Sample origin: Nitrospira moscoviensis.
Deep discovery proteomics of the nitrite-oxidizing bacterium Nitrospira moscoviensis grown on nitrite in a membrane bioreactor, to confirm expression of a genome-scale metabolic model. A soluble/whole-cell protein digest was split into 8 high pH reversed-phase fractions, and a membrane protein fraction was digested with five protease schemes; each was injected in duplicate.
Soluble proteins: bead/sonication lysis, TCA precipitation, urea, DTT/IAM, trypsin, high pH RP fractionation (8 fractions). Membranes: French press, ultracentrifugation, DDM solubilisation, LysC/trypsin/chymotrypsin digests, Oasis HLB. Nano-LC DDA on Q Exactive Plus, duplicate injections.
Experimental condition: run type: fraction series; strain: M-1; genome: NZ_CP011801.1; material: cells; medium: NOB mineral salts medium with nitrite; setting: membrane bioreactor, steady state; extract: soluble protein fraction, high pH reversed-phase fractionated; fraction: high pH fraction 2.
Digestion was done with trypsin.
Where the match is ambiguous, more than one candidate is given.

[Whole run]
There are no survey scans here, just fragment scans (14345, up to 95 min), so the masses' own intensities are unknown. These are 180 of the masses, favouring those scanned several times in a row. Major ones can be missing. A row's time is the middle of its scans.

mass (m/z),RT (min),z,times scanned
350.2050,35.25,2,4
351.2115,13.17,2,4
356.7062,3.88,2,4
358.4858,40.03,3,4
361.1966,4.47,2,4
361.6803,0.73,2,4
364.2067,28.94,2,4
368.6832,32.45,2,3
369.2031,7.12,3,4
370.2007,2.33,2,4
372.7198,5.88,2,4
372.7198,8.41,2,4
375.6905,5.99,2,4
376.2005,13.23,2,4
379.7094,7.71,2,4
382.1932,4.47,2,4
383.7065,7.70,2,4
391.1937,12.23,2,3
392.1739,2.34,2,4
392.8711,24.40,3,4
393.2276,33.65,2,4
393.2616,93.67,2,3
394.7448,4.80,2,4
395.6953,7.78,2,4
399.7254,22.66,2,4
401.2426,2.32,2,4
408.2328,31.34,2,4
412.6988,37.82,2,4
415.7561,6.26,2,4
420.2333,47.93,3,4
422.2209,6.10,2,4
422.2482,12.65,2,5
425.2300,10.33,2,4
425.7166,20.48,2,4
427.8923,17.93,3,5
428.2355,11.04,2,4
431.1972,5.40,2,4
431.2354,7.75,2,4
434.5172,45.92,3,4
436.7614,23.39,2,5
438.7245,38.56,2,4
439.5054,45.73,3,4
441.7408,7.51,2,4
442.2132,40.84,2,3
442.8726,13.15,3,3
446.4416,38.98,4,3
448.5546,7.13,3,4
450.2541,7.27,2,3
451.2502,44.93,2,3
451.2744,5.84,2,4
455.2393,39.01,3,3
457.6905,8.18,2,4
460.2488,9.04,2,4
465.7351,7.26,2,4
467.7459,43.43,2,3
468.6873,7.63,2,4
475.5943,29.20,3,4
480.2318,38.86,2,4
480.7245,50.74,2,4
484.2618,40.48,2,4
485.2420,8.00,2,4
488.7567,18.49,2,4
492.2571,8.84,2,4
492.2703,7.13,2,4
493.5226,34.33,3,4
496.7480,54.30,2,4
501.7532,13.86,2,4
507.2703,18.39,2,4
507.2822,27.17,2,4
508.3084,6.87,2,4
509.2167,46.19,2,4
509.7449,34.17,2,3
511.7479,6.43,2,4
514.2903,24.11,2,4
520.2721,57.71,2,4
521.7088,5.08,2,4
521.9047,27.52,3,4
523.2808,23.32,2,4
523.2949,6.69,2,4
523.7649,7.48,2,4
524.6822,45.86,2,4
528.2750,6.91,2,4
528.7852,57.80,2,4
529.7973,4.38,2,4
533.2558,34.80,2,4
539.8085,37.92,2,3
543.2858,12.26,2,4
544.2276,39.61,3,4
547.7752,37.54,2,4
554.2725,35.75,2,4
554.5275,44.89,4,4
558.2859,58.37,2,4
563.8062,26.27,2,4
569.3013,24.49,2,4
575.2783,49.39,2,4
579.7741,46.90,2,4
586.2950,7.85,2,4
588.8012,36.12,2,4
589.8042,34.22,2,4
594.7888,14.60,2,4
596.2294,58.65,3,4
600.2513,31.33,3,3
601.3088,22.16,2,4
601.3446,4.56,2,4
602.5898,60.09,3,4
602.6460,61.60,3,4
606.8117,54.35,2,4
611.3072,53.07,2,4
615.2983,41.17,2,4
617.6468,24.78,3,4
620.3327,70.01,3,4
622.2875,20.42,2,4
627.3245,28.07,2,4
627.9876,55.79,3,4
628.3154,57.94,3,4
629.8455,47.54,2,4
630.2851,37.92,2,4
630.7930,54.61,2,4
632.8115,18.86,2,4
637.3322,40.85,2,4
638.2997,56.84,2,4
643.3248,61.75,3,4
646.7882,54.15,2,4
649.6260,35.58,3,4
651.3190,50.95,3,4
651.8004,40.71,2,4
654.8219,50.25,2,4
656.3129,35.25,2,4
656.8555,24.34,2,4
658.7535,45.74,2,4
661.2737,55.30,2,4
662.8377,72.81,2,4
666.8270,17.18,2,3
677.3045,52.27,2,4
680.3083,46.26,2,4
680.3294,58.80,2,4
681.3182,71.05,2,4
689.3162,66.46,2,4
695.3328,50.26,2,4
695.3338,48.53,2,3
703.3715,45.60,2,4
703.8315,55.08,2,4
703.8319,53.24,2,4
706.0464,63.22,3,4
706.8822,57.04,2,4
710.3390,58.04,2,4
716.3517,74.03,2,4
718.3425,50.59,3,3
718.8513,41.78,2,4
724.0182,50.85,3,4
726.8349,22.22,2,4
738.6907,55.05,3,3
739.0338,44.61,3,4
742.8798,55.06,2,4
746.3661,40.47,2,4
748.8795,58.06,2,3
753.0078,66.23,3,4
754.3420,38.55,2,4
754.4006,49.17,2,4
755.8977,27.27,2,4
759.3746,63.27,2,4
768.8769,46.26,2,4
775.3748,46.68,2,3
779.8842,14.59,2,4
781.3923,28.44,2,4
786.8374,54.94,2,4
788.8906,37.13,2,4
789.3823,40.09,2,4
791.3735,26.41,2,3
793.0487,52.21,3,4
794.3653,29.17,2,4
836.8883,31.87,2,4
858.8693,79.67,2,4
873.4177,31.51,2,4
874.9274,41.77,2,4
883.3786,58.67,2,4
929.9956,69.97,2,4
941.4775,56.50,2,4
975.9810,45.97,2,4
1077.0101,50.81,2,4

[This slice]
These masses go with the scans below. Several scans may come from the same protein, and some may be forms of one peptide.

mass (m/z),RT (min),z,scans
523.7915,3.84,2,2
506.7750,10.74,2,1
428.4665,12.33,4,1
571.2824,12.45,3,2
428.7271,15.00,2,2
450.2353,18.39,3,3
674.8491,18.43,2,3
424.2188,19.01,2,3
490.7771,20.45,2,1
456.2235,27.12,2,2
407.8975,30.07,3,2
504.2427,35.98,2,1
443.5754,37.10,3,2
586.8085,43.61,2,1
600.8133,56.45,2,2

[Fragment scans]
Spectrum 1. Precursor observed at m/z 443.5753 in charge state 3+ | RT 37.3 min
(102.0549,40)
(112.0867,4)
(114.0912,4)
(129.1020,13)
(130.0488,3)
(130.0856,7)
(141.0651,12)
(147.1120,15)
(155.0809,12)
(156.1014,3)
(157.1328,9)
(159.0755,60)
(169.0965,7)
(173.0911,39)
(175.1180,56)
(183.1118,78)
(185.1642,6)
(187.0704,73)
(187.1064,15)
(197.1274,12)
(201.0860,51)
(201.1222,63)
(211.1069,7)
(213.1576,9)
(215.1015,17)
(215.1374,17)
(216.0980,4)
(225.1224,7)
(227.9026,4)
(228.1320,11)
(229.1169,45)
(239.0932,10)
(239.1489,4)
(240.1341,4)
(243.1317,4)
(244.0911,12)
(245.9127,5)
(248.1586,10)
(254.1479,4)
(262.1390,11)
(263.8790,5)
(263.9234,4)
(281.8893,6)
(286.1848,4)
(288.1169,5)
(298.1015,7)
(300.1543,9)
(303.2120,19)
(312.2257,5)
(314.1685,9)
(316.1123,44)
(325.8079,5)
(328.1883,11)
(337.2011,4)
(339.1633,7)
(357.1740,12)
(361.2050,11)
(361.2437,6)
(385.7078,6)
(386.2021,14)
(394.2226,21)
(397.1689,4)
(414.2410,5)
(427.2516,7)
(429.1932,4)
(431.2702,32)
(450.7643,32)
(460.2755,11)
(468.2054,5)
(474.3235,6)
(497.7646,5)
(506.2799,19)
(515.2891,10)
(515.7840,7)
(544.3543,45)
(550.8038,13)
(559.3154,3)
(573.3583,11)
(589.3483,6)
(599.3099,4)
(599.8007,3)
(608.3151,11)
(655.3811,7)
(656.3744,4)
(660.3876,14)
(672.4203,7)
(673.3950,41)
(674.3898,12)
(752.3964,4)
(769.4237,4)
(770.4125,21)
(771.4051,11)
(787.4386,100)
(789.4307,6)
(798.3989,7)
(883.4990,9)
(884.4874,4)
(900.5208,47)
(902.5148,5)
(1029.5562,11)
Proposed sequence: LDAELNELQKR
Conf.: 0.99
From: DUF465 domain-containing protein (NITMOv2_1470, A0A0K2GBD3)
Ions assigned:
102.05  immonium E
112.09  immonium R-NH3
159.08  internal-DA-CO
173.09  internal-AE-CO
175.12  y1
187.07  internal-DA
201.09  internal-AE
201.12  a2
211.11  b2-H2O
215.14  internal-EL-CO
216.10  internal-NE-CO
225.12  internal-EL-H2O
228.13  internal-LN
229.12  b2
243.13  internal-EL
244.09  internal-NE
286.18  y2-NH3
298.10  internal-DAE-H2O
300.15  b3
303.21  y2
314.17  internal-AEL
316.11  internal-DAE
337.20  y5++
339.16  internal-ELN-H2O
357.17  internal-ELN
385.71  y6-NH3++
394.22  y6++
414.24  y3-NH3
429.19  b4
431.27  y3
450.76  y7++
506.28  y8-H2O++
515.29  y8++
544.35  y4
550.80  y9++
599.31  y10-H2O++
599.80  y10-NH3++
608.32  y10++
655.38  y5-H2O
656.37  y5-NH3
673.40  y5
769.42  y6-H2O
770.41  y6-NH3
787.44  y6
883.50  y7-NH3
900.52  y7
1029.56  y8

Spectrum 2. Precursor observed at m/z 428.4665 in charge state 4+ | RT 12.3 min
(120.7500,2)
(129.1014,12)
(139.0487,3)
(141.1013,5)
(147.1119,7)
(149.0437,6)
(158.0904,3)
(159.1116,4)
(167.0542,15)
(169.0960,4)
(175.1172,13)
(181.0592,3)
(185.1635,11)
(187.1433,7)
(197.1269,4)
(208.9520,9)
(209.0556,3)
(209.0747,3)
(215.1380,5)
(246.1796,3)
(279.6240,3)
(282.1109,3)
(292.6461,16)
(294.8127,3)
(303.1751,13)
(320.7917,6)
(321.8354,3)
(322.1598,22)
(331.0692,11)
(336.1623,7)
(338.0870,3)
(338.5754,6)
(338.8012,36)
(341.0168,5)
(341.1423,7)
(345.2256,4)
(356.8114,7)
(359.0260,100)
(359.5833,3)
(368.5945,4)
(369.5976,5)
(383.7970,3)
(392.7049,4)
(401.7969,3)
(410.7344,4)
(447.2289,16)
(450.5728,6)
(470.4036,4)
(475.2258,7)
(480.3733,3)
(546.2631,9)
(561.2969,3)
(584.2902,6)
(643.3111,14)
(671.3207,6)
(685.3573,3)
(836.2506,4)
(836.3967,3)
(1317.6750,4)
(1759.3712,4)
Proposed sequence: ENTERPVTISHGTNR
Conf.: 0.90
From: UDP-N-acetylglucosamine 2-epimerase-like protein (NITMOv2_3399, A0A0K2GFR0)
Ions assigned:
158.09  y1-NH3
175.12  y1
292.65  y5++
336.16  y6++
392.70  y7++
447.23  y4
584.29  y5
671.32  y6

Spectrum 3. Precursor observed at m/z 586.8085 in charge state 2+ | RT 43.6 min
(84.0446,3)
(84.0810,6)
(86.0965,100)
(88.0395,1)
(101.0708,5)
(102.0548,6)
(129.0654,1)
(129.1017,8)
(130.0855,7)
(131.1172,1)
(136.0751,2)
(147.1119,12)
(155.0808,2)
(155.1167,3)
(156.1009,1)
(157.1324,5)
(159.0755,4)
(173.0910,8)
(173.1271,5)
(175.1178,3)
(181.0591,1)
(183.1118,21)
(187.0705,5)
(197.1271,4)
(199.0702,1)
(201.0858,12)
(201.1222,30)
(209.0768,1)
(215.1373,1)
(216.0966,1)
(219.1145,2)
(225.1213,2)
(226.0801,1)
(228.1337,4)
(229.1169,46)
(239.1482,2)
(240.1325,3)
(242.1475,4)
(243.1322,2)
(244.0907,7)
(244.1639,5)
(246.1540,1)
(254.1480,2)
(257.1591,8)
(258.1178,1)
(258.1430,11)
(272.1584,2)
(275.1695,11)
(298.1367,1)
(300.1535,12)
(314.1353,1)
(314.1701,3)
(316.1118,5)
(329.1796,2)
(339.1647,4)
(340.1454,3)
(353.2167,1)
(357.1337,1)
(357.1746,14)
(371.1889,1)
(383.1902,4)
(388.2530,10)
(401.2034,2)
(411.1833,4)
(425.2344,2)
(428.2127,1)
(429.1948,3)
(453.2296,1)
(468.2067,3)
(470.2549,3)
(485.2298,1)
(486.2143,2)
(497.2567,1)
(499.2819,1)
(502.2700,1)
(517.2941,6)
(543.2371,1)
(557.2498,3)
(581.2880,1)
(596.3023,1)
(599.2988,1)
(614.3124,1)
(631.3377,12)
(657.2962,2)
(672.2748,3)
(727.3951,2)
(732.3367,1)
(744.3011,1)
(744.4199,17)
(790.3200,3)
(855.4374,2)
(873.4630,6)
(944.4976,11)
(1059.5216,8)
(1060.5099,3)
Relative to scan 1, the neutral mass is about 156.10 Da lighter. The peaks in common include that scan's b2, b3 and b4. Moved by the same mass: that scan's y2 to 147.11 (y1 here), y3 to 275.17 (y2 here), y4 to 388.25 (y3 here), y5 to 517.29 (y4 here), y6 to 631.34 (y5 here).
Proposed sequence: LDAELNELQK
Conf.: 0.99
From: DUF465 domain-containing protein (NITMOv2_1470, A0A0K2GBD3)
Ions assigned:
84.04  immonium E-H2O
84.08  immonium K-NH3
86.10  immonium L/I
88.04  immonium D
101.07  immonium Q
102.05  immonium E
129.10  y1-H2O
130.09  y1-NH3
147.11  y1
159.08  internal-DA-CO
173.09  internal-AE-CO
187.07  internal-DA
201.09  internal-AE
201.12  a2
215.14  internal-EL-CO
216.10  internal-NE-CO
225.12  internal-EL-H2O
226.08  internal-NE-H2O
228.13  internal-LN
229.12  b2
242.15  internal-LQ
243.13  internal-EL
244.09  internal-NE
257.16  y2-H2O
258.14  y2-NH3
272.16  a3
275.17  y2
300.15  b3
314.17  internal-AEL
316.11  internal-DAE
339.16  internal-ELN-H2O
357.17  internal-ELN
371.19  internal-ELQ
388.25  y3
401.20  a4
411.18  b4-H2O
428.21  internal-AELN
429.19  b4
470.25  internal-LNEL
485.23  internal-NELQ
486.21  internal-ELNE
499.28  y4-H2O
517.29  y4
614.31  y5-NH3
631.34  y5
727.40  y6-NH3
744.42  y6
873.46  y7
944.50  y8
1059.52  y9

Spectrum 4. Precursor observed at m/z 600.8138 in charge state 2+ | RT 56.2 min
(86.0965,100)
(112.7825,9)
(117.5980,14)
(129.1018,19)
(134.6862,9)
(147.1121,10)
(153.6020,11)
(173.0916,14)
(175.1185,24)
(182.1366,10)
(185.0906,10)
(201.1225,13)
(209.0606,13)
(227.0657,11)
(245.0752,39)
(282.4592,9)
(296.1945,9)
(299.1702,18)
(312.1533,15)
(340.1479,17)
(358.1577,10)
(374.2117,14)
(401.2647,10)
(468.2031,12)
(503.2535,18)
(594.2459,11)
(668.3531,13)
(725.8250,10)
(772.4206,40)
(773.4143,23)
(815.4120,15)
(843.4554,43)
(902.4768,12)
Proposed sequence: EDIAGLVEAQR
Conf.: 0.99
From: Putative Phosphoribosyltransferase (NITMOv2_3934, A0A0K2GHH7)
Ions assigned:
86.10  immonium L/I
175.12  y1
227.07  b2-H2O
245.08  b2
340.15  b3-H2O
358.16  b3
374.21  y3
468.20  b5-H2O
503.25  y4
772.42  y7
843.46  y8

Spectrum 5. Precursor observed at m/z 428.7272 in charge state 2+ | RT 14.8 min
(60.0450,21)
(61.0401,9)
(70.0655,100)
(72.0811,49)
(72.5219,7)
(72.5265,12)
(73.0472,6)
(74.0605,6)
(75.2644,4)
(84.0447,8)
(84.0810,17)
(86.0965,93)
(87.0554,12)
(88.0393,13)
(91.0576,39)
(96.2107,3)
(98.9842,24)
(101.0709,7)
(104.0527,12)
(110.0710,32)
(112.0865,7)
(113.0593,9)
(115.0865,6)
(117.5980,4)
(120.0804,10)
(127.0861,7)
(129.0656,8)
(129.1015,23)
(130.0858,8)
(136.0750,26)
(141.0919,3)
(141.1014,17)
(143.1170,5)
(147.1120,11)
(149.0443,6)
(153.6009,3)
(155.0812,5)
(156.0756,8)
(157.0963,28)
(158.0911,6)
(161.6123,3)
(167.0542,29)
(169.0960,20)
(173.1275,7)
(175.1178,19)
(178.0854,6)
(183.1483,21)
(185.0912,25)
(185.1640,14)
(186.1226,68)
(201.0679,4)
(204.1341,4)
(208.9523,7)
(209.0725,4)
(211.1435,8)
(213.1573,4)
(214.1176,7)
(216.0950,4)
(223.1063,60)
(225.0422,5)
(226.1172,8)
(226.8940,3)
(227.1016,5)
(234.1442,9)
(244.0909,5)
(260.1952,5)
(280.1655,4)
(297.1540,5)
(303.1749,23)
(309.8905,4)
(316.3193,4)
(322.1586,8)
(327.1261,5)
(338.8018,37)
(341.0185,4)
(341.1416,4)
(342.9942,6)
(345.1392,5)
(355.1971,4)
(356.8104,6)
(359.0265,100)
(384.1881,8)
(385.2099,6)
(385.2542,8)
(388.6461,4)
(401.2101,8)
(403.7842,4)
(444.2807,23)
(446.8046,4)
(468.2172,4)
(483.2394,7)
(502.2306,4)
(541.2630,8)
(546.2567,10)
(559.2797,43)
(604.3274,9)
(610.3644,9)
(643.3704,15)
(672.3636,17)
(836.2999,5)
Proposed sequence: SPIGTPER
Conf.: 0.99
From: 50S ribosomal protein L30 (rpmD, A0A0K2GAL7)
Ions assigned:
60.05  a1
70.07  immonium P
74.06  immonium T
84.04  immonium E-H2O
86.10  immonium L/I
112.09  immonium R-NH3
157.10  a2
158.09  y1-NH3
175.12  y1
185.09  b2
280.17  b3-H2O
355.20  b4
384.19  y3-NH3
385.21  y7++
401.21  y3
541.26  y5-H2O
559.28  y5
672.36  y6

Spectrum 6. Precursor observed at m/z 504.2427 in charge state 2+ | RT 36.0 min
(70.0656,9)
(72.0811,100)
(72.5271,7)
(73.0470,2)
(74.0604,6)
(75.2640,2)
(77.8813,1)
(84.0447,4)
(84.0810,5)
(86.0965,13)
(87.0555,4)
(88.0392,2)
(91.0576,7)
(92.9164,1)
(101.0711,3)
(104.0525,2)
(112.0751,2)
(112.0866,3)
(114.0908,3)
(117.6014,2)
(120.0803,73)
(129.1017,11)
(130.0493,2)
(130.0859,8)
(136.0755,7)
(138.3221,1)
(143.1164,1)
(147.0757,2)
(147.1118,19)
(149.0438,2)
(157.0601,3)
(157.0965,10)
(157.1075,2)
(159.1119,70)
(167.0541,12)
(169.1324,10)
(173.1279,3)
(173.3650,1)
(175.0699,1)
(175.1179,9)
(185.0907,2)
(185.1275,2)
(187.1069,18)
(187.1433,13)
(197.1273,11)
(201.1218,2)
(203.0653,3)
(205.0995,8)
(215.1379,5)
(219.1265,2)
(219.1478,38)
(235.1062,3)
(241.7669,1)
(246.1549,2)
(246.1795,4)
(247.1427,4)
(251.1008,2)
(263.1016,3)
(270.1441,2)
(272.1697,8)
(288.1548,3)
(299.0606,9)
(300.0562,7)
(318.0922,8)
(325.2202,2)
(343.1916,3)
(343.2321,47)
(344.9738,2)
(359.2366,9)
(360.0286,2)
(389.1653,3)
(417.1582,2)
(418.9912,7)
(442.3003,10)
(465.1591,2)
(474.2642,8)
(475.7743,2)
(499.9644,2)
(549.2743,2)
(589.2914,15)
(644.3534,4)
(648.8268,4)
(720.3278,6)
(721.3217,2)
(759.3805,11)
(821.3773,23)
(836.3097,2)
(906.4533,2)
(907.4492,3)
Proposed sequence: SVTMDDLAR
Conf.: 0.99
From: Transcriptional regulator (NITMOv2_3851, A0A0K2GH03)
Ions assigned:
72.08  immonium V
74.06  immonium T
86.10  immonium L/I
88.04  immonium D
104.05  immonium M
112.09  immonium R-NH3
157.11  y1-H2O
159.11  a2
175.12  y1
187.11  b2
246.15  y2
270.14  b3-H2O
288.15  b3
359.24  y3
474.26  y4
589.29  y5
720.33  y6
821.38  y7
Likely co-fragmented peptide: VFDSDVPVK (2+, m/z 503.26): y1 147.11, y2 246.18, b2 247.14, y3 343.23, y4 442.30, y6 644.35, y7 759.38, y8 906.45

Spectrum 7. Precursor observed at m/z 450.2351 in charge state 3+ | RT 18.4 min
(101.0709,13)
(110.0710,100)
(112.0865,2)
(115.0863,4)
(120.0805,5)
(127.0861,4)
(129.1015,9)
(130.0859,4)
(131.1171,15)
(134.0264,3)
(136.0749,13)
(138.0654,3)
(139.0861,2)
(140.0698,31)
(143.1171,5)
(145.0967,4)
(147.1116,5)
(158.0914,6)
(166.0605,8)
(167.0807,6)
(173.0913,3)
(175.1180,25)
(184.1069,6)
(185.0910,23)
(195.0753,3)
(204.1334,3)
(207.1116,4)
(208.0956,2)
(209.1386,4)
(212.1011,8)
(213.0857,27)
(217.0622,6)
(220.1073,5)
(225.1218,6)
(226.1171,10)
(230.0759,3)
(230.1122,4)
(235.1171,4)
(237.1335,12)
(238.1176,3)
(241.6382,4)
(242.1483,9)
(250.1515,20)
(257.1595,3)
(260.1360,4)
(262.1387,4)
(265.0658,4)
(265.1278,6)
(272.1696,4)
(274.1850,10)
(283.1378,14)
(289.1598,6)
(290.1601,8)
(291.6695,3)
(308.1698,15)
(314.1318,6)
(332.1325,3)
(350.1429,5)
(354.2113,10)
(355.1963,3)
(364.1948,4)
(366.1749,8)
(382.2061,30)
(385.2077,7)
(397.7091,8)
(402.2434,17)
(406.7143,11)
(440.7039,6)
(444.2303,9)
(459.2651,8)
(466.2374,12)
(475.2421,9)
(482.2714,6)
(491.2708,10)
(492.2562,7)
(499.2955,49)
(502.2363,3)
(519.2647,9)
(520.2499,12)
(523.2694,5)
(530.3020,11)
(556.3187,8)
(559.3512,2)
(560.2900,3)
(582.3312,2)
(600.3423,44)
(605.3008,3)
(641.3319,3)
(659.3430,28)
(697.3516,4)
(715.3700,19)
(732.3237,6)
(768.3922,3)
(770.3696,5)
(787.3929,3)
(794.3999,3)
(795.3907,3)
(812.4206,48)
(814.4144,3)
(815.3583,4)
Proposed sequence: QTAVHPDTPQVR
Conf.: 0.99
From: 50S ribosomal protein L30 (rpmD, A0A0K2GAL7)
Ions assigned:
101.07  a1
110.07  immonium H
112.09  immonium R-NH3
145.10  internal-TA-CO
158.09  y1-NH3
173.09  internal-TA
175.12  y1
209.14  internal-VH-CO
212.10  b2-H2O
213.09  b2-NH3
226.12  internal-PQ
230.11  b2
235.12  internal-HP
237.13  internal-VH
241.64  y4-NH3++
250.15  y4++
257.16  y2-NH3
260.14  b5-H2O++
274.19  y2
283.14  b3-H2O
291.67  y5-H2O++
308.17  internal-AVH
314.13  internal-PDT
350.14  internal-HPD
366.17  b7-H2O++
382.21  b4-H2O
397.71  y7-H2O++
402.24  y3
406.71  y7++
444.23  p-H2O+++
466.24  y8-H2O++
475.24  y8++
482.27  y4-NH3
499.30  y4
519.26  b5-H2O
520.25  b5-NH3
560.29  y10++
582.33  y5-H2O
600.34  y5
697.35  y6-H2O
715.37  y6
732.32  b7-NH3
795.39  y7-NH3
812.42  y7

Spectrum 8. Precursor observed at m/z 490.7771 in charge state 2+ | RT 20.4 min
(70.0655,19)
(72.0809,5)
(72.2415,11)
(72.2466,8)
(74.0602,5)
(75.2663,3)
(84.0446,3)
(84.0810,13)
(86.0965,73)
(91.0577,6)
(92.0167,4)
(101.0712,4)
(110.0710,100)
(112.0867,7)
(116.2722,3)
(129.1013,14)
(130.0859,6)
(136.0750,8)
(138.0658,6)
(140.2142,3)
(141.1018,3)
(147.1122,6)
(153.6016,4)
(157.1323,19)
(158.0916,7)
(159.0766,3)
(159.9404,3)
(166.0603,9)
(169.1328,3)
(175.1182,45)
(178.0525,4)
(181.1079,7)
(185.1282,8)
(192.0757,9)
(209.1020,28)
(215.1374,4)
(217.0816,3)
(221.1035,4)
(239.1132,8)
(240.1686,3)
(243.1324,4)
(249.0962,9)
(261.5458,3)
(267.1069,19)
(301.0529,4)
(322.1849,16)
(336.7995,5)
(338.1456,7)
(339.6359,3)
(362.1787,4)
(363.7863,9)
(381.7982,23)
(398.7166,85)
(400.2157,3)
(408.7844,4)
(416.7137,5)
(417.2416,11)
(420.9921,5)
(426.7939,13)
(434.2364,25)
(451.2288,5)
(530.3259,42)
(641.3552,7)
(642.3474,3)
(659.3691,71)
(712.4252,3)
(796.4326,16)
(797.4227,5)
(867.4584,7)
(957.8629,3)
Proposed sequence: IAHEILER
Conf.: 0.99
From: Bifunctional protein PyrR (pyrR, A0A0K2GFJ4)
Ions assigned:
84.04  immonium E-H2O
86.10  immonium L/I
110.07  immonium H
112.09  immonium R-NH3
157.13  a2
158.09  y1-NH3
175.12  y1
181.11  internal-AH-CO
185.13  b2
209.10  internal-AH
215.14  internal-EI-CO
239.11  internal-HE-CO
243.13  internal-EI
249.10  internal-HE-H2O
267.11  internal-HE
322.18  b3
338.15  internal-AHE
398.72  y6++
400.22  y3-NH3
417.24  y3
434.24  y7++
451.23  b4
530.33  y4
641.36  y5-H2O
642.35  y5-NH3
659.37  y5
796.43  y6
867.46  y7

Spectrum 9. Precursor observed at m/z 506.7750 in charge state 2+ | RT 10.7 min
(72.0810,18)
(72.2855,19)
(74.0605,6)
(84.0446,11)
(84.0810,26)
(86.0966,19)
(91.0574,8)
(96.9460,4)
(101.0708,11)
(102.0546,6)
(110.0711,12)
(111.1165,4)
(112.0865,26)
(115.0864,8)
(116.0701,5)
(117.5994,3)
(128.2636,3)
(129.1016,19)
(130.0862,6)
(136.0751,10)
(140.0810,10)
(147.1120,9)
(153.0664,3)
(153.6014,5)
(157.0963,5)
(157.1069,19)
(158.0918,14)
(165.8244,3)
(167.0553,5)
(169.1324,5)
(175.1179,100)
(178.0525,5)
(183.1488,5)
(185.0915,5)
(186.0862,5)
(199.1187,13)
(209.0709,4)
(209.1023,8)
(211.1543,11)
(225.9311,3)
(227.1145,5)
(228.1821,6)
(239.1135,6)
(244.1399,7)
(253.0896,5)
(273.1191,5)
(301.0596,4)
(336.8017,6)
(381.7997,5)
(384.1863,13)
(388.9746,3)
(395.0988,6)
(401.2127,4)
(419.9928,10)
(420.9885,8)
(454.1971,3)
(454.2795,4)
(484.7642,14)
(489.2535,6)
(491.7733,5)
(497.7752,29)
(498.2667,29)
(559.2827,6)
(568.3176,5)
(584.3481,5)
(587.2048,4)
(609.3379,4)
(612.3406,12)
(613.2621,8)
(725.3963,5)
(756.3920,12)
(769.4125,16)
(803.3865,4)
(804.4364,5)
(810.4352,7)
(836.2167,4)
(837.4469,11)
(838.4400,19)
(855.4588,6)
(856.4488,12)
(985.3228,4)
Compared with scan 5, this peptide measures about 156.10 Da heavier. Shared peaks include that scan's y1, y3 and y5.
Proposed sequence: RSPIGTPER
Conf.: 0.90
From: 50S ribosomal protein L30 (rpmD, A0A0K2GAL7)
Ions assigned:
74.06  immonium T
84.04  immonium E-H2O
86.10  immonium L/I
102.05  immonium E
112.09  immonium R-NH3
157.11  y1-H2O
158.09  y1-NH3
175.12  y1
227.11  b2-NH3
244.14  b2
384.19  y3-NH3
401.21  y3
454.28  b4
497.78  p-H2O++
498.27  p-NH3++
559.28  y5
584.35  a6
612.34  b6
769.41  y7
838.44  b8
856.45  y8

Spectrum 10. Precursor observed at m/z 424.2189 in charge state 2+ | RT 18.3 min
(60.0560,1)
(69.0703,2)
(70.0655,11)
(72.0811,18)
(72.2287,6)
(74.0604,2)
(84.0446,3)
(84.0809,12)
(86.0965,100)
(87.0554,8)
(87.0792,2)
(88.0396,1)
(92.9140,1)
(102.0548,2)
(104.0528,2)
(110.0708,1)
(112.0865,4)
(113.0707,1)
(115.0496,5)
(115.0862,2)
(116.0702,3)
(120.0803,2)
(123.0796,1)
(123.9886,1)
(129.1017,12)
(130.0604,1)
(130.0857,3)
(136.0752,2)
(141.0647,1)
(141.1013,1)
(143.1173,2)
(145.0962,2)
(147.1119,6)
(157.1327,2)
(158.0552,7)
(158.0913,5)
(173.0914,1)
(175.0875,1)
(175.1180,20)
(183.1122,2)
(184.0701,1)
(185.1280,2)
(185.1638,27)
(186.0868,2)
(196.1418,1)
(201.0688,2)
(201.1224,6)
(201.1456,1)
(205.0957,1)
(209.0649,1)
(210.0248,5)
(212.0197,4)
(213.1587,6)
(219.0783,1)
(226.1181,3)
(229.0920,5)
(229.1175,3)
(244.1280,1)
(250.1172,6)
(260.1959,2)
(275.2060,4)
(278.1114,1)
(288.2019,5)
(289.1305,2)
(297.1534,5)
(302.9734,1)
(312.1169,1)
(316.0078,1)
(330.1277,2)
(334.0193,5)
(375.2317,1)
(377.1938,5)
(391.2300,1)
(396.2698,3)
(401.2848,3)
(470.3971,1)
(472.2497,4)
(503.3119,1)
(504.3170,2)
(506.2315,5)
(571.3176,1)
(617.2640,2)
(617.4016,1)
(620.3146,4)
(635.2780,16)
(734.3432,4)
Proposed sequence: IVEEAMR
Conf.: 0.95
From: UDP-N-acetylglucosamine 2-epimerase-like protein (NITMOv2_3399, A0A0K2GFR0)
Ions assigned:
72.08  immonium V
84.04  immonium E-H2O
86.10  immonium L/I
102.05  immonium E
104.05  immonium M
112.09  immonium R-NH3
158.09  y1-NH3
175.12  y1
185.16  a2
201.12  internal-VE-CO
213.16  b2
229.12  internal-VE
289.13  y2-NH3
312.12  internal-EEA-H2O
330.13  internal-EEA
377.19  y3
506.23  y4
617.26  y5-H2O
635.28  y5
734.34  y6

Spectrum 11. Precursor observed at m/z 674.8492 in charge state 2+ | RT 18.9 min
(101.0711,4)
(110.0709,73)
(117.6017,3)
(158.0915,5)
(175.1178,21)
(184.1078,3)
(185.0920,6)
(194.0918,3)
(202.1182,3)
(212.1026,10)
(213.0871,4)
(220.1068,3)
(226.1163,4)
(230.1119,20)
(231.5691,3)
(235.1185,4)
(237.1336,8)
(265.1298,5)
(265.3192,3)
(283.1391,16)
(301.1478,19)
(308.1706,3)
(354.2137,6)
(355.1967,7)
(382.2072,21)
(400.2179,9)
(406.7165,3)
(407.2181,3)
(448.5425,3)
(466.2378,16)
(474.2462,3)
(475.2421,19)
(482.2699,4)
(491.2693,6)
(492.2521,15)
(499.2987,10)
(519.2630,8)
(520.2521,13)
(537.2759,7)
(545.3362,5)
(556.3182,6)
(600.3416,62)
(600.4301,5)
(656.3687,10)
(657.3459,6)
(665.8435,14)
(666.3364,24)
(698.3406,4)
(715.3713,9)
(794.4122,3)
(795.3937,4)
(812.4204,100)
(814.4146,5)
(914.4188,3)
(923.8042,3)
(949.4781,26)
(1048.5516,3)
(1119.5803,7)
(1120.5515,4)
The same neutral mass as scan 7, at another charge and at about the same time. Recurring here: that scan's b2, y1, y4, y5, y6, y7, y7++ and y8++.
Proposed sequence: QTAVHPDTPQVR
Conf.: 0.99
From: 50S ribosomal protein L30 (rpmD, A0A0K2GAL7)
Ions assigned:
101.07  a1
110.07  immonium H
158.09  y1-NH3
175.12  y1
202.12  a2
212.10  b2-H2O
213.09  b2-NH3
226.12  internal-PQ
230.11  b2
235.12  internal-HP
237.13  internal-VH
283.14  b3-H2O
301.15  b3
308.17  internal-AVH
382.21  b4-H2O
400.22  b4
406.72  y7++
407.22  y7++ isotope
466.24  y8-H2O++
475.24  y8++
482.27  y4-NH3
499.30  y4
519.26  b5-H2O
520.25  b5-NH3
537.28  b5
600.34  y5
665.84  p-H2O++
666.34  p-NH3++
698.34  y6-NH3
715.37  y6
794.41  y7-H2O
795.39  y7-NH3
812.42  y7
949.48  y8
1048.55  y9
1119.58  y10

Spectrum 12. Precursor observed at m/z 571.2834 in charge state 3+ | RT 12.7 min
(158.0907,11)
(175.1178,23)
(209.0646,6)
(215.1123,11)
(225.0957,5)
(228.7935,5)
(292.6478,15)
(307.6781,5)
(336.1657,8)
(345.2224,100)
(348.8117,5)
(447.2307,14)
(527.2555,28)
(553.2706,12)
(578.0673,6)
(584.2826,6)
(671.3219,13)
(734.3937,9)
Proposed sequence: ENTERPVTISHGTNR isolated at M+1
Conf.: 0.45
Other candidates: EN[Deamidated]TERPVTISHGTNR (confidence 0.35); something else (confidence 0.20)
Either deamidation, or the instrument picked a heavier isotope.
From: UDP-N-acetylglucosamine 2-epimerase-like protein (NITMOv2_3399, A0A0K2GFR0), if the peptide is right
Ions assigned (first sequence):
158.09  y1-NH3
175.12  y1
215.11  y4-H2O++
292.65  y5++
336.17  y6++
447.23  y4
584.28  y5
671.32  y6
734.39  y13++

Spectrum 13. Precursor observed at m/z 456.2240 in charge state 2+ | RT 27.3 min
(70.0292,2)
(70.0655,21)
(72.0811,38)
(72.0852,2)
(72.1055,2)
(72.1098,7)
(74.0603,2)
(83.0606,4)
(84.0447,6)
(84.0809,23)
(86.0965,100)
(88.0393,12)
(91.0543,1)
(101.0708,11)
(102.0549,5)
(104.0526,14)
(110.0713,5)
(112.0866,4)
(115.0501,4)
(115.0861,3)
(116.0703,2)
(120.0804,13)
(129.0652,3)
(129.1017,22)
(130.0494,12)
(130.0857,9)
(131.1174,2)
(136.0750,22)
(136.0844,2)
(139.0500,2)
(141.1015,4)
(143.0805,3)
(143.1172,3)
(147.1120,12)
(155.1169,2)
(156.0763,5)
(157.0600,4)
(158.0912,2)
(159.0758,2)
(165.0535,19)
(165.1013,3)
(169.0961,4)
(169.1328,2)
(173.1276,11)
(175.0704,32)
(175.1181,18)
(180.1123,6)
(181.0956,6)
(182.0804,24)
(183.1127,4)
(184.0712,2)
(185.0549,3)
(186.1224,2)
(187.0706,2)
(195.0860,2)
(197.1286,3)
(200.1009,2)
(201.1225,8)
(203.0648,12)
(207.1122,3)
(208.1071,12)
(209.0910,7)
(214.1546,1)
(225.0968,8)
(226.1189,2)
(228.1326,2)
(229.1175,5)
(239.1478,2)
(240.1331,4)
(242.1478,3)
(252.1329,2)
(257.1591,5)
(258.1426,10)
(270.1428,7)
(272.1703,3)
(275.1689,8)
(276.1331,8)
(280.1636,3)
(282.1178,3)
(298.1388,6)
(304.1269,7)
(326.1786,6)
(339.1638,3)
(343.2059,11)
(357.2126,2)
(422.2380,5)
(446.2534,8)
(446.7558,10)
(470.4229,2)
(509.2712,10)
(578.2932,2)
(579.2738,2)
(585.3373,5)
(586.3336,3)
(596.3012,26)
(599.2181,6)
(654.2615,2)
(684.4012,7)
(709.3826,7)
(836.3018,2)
Proposed sequence: DSLSSFQK
Conf.: 0.99
From: Putative Outer membrane chaperone Skp (Modular protein) (NITMOv2_3539, A0A0K2GG71)
Ions assigned:
84.04  immonium Q-NH3
84.08  immonium K-NH3
86.10  immonium L/I
88.04  a1
101.07  immonium Q
120.08  immonium F
129.10  y1-H2O
130.09  y1-NH3
147.11  y1
175.07  a2
185.05  b2-H2O
203.06  b2
257.16  y2-H2O
258.14  y2-NH3
275.17  y2
298.14  b3-H2O
422.24  y3
509.27  y4
578.29  y5-H2O
579.27  y5-NH3
596.30  y5
709.38  y6

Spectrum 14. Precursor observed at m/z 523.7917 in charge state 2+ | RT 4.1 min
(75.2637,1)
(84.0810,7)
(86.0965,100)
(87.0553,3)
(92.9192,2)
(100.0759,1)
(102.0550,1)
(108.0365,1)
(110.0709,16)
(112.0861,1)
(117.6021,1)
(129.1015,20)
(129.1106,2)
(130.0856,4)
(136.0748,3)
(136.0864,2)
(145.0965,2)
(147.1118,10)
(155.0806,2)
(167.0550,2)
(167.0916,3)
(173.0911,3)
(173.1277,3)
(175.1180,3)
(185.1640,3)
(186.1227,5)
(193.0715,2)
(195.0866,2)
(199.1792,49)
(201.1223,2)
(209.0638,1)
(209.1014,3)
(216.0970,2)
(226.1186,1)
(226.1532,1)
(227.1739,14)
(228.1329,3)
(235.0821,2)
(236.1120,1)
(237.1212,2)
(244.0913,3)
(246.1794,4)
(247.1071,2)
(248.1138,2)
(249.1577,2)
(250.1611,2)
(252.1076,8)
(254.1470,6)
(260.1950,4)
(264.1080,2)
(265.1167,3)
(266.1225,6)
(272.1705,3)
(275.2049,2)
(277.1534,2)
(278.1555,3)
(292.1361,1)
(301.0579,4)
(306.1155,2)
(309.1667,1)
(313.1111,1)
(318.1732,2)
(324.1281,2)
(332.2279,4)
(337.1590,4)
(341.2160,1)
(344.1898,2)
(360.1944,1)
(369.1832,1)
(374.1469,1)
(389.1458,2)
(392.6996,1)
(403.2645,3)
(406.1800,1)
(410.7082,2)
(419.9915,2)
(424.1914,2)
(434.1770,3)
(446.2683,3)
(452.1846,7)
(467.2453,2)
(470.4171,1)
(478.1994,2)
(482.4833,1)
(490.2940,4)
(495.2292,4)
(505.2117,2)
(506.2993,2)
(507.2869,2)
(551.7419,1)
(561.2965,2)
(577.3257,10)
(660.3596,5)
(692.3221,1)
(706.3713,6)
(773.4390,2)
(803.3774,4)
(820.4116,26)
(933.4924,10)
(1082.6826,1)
Proposed sequence: ILNESSAGKK
Conf.: 0.99
From: Putative Outer membrane chaperone Skp (Modular protein) (NITMOv2_3539, A0A0K2GG71)
Ions assigned:
84.08  immonium K-NH3
86.10  immonium L/I
87.06  immonium N
102.06  immonium E
129.10  y1-H2O
130.09  y1-NH3
147.11  y1
186.12  internal-GK
199.18  a2
216.10  internal-SAG
227.17  b2
228.13  internal-LN
244.09  internal-NE
275.20  y2
332.23  y3
341.22  b3
344.19  internal-SAGK
403.26  y4
410.71  y8++
467.25  y9++
490.29  y5
577.33  y6
706.37  y7
803.38  y8-NH3
820.41  y8
933.49  y9
Likely co-fragmented peptide: ATVIVDKNGK (2+, m/z 522.80): b2 173.09, y3 318.17, y4 446.27, y5 561.30, y6 660.36

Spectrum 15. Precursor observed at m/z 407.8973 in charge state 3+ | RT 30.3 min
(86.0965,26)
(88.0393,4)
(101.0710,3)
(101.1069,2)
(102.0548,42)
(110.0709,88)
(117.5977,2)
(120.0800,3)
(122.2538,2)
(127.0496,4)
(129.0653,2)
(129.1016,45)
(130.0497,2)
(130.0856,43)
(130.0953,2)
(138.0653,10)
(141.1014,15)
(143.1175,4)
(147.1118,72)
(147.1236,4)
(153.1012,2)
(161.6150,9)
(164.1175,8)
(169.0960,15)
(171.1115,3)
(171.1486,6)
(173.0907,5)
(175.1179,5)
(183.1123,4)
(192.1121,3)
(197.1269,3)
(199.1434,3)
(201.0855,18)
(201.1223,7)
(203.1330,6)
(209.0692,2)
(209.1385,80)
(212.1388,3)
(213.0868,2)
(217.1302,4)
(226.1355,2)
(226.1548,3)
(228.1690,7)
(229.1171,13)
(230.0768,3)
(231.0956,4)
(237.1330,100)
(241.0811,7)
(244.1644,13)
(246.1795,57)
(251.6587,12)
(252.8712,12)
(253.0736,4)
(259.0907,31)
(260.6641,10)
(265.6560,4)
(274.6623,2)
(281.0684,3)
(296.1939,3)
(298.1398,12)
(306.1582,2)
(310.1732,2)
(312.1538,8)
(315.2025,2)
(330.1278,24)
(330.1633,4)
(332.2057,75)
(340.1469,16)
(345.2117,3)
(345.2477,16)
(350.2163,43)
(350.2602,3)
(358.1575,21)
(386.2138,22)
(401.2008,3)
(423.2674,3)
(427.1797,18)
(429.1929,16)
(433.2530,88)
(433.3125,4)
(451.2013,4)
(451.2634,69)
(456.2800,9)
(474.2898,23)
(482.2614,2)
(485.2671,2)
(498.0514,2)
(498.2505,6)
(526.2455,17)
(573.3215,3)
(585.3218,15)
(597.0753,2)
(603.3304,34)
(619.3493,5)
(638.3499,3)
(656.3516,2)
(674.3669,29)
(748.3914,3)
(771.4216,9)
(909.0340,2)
Proposed sequence: HVLTPAEEVVK
Conf.: 0.99
From: DUF465 domain-containing protein (NITMOv2_1470, A0A0K2GBD3)
Ions assigned:
86.10  immonium L/I
101.11  immonium K
102.05  immonium E
110.07  immonium H
129.10  y1-H2O
130.09  y1-NH3
141.10  internal-PA-CO
147.11  y1
169.10  internal-PA
171.15  internal-VV-CO
173.09  internal-AE-CO
199.14  internal-VV
201.09  internal-AE
201.12  internal-EV-CO
209.14  a2
217.13  b4-H2O++
226.14  b4++
228.17  y2-H2O
229.12  internal-EV
231.10  internal-EE-CO
237.13  b2
241.08  internal-EE-H2O
246.18  y2
259.09  internal-EE
265.66  b5-H2O++
274.66  b5++
298.14  internal-PAE
330.13  internal-AEE
332.21  b3-H2O
340.15  internal-EEV-H2O
345.25  y3
350.22  b3
358.16  internal-EEV
386.21  y7++
423.27  a4
427.18  internal-PAEE
429.19  internal-AEEV
433.25  b4-H2O
451.26  b4
456.28  y4-H2O
474.29  y4
526.25  internal-PAEEV
585.32  y5-H2O
603.33  y5
619.35  b6
656.35  y6-H2O
674.37  y6
748.39  b7
771.42  y7

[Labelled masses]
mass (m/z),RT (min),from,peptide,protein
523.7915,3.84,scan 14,ILNESSAGKK,Putative Outer membrane chaperone Skp (Modular protein) (A0A0K2GG71)
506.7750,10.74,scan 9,RSPIGTPER,rpmD
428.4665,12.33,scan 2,ENTERPVTISHGTNR,UDP-N-acetylglucosamine 2-epimerase-like protein (A0A0K2GFR0)
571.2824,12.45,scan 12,ENTERPVTISHGTNR isolated at M+1 (only a guess),"UDP-N-acetylglucosamine 2-epimerase-like protein (A0A0K2GFR0), if the peptide is right"
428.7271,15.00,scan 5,SPIGTPER,rpmD
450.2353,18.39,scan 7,QTAVHPDTPQVR,rpmD
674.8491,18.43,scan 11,QTAVHPDTPQVR,rpmD
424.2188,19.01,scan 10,IVEEAMR,UDP-N-acetylglucosamine 2-epimerase-like protein (A0A0K2GFR0)
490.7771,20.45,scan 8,IAHEILER,pyrR
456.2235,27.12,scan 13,DSLSSFQK,Putative Outer membrane chaperone Skp (Modular protein) (A0A0K2GG71)
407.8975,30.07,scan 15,HVLTPAEEVVK,DUF465 domain-containing protein (A0A0K2GBD3)
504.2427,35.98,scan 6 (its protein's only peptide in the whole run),SVTMDDLAR,Transcriptional regulator (A0A0K2GH03) (rests on one peptide)
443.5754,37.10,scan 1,LDAELNELQKR,DUF465 domain-containing protein (A0A0K2GBD3)
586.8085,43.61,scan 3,LDAELNELQK,DUF465 domain-containing protein (A0A0K2GBD3)
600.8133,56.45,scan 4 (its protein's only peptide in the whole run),EDIAGLVEAQR,Putative Phosphoribosyltransferase (A0A0K2GHH7) (rests on one peptide)

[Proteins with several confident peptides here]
- Scans 1, 3 and 15: 3 peptides of DUF465 domain-containing protein (NITMOv2_1470, A0A0K2GBD3). These scans cover residues 28-49 of its 80 residues.
- Scans 2 and 10: 2 peptides of UDP-N-acetylglucosamine 2-epimerase-like protein (NITMOv2_3399, A0A0K2GFR0). These scans cover residues 311-325 and 334-340 of its 372 residues. Scan 12 may belong here too.
- Scans 5, 7, 9 and 11: 3 peptides of 50S ribosomal protein L30 (rpmD, A0A0K2GAL7). These scans cover residues 23-31 and 46-57 of its 72 residues.
- Scans 13 and 14: 2 peptides of Putative Outer membrane chaperone Skp (Modular protein) (NITMOv2_3539, A0A0K2GG71). These scans cover residues 99-108 and 111-118 of its 237 residues.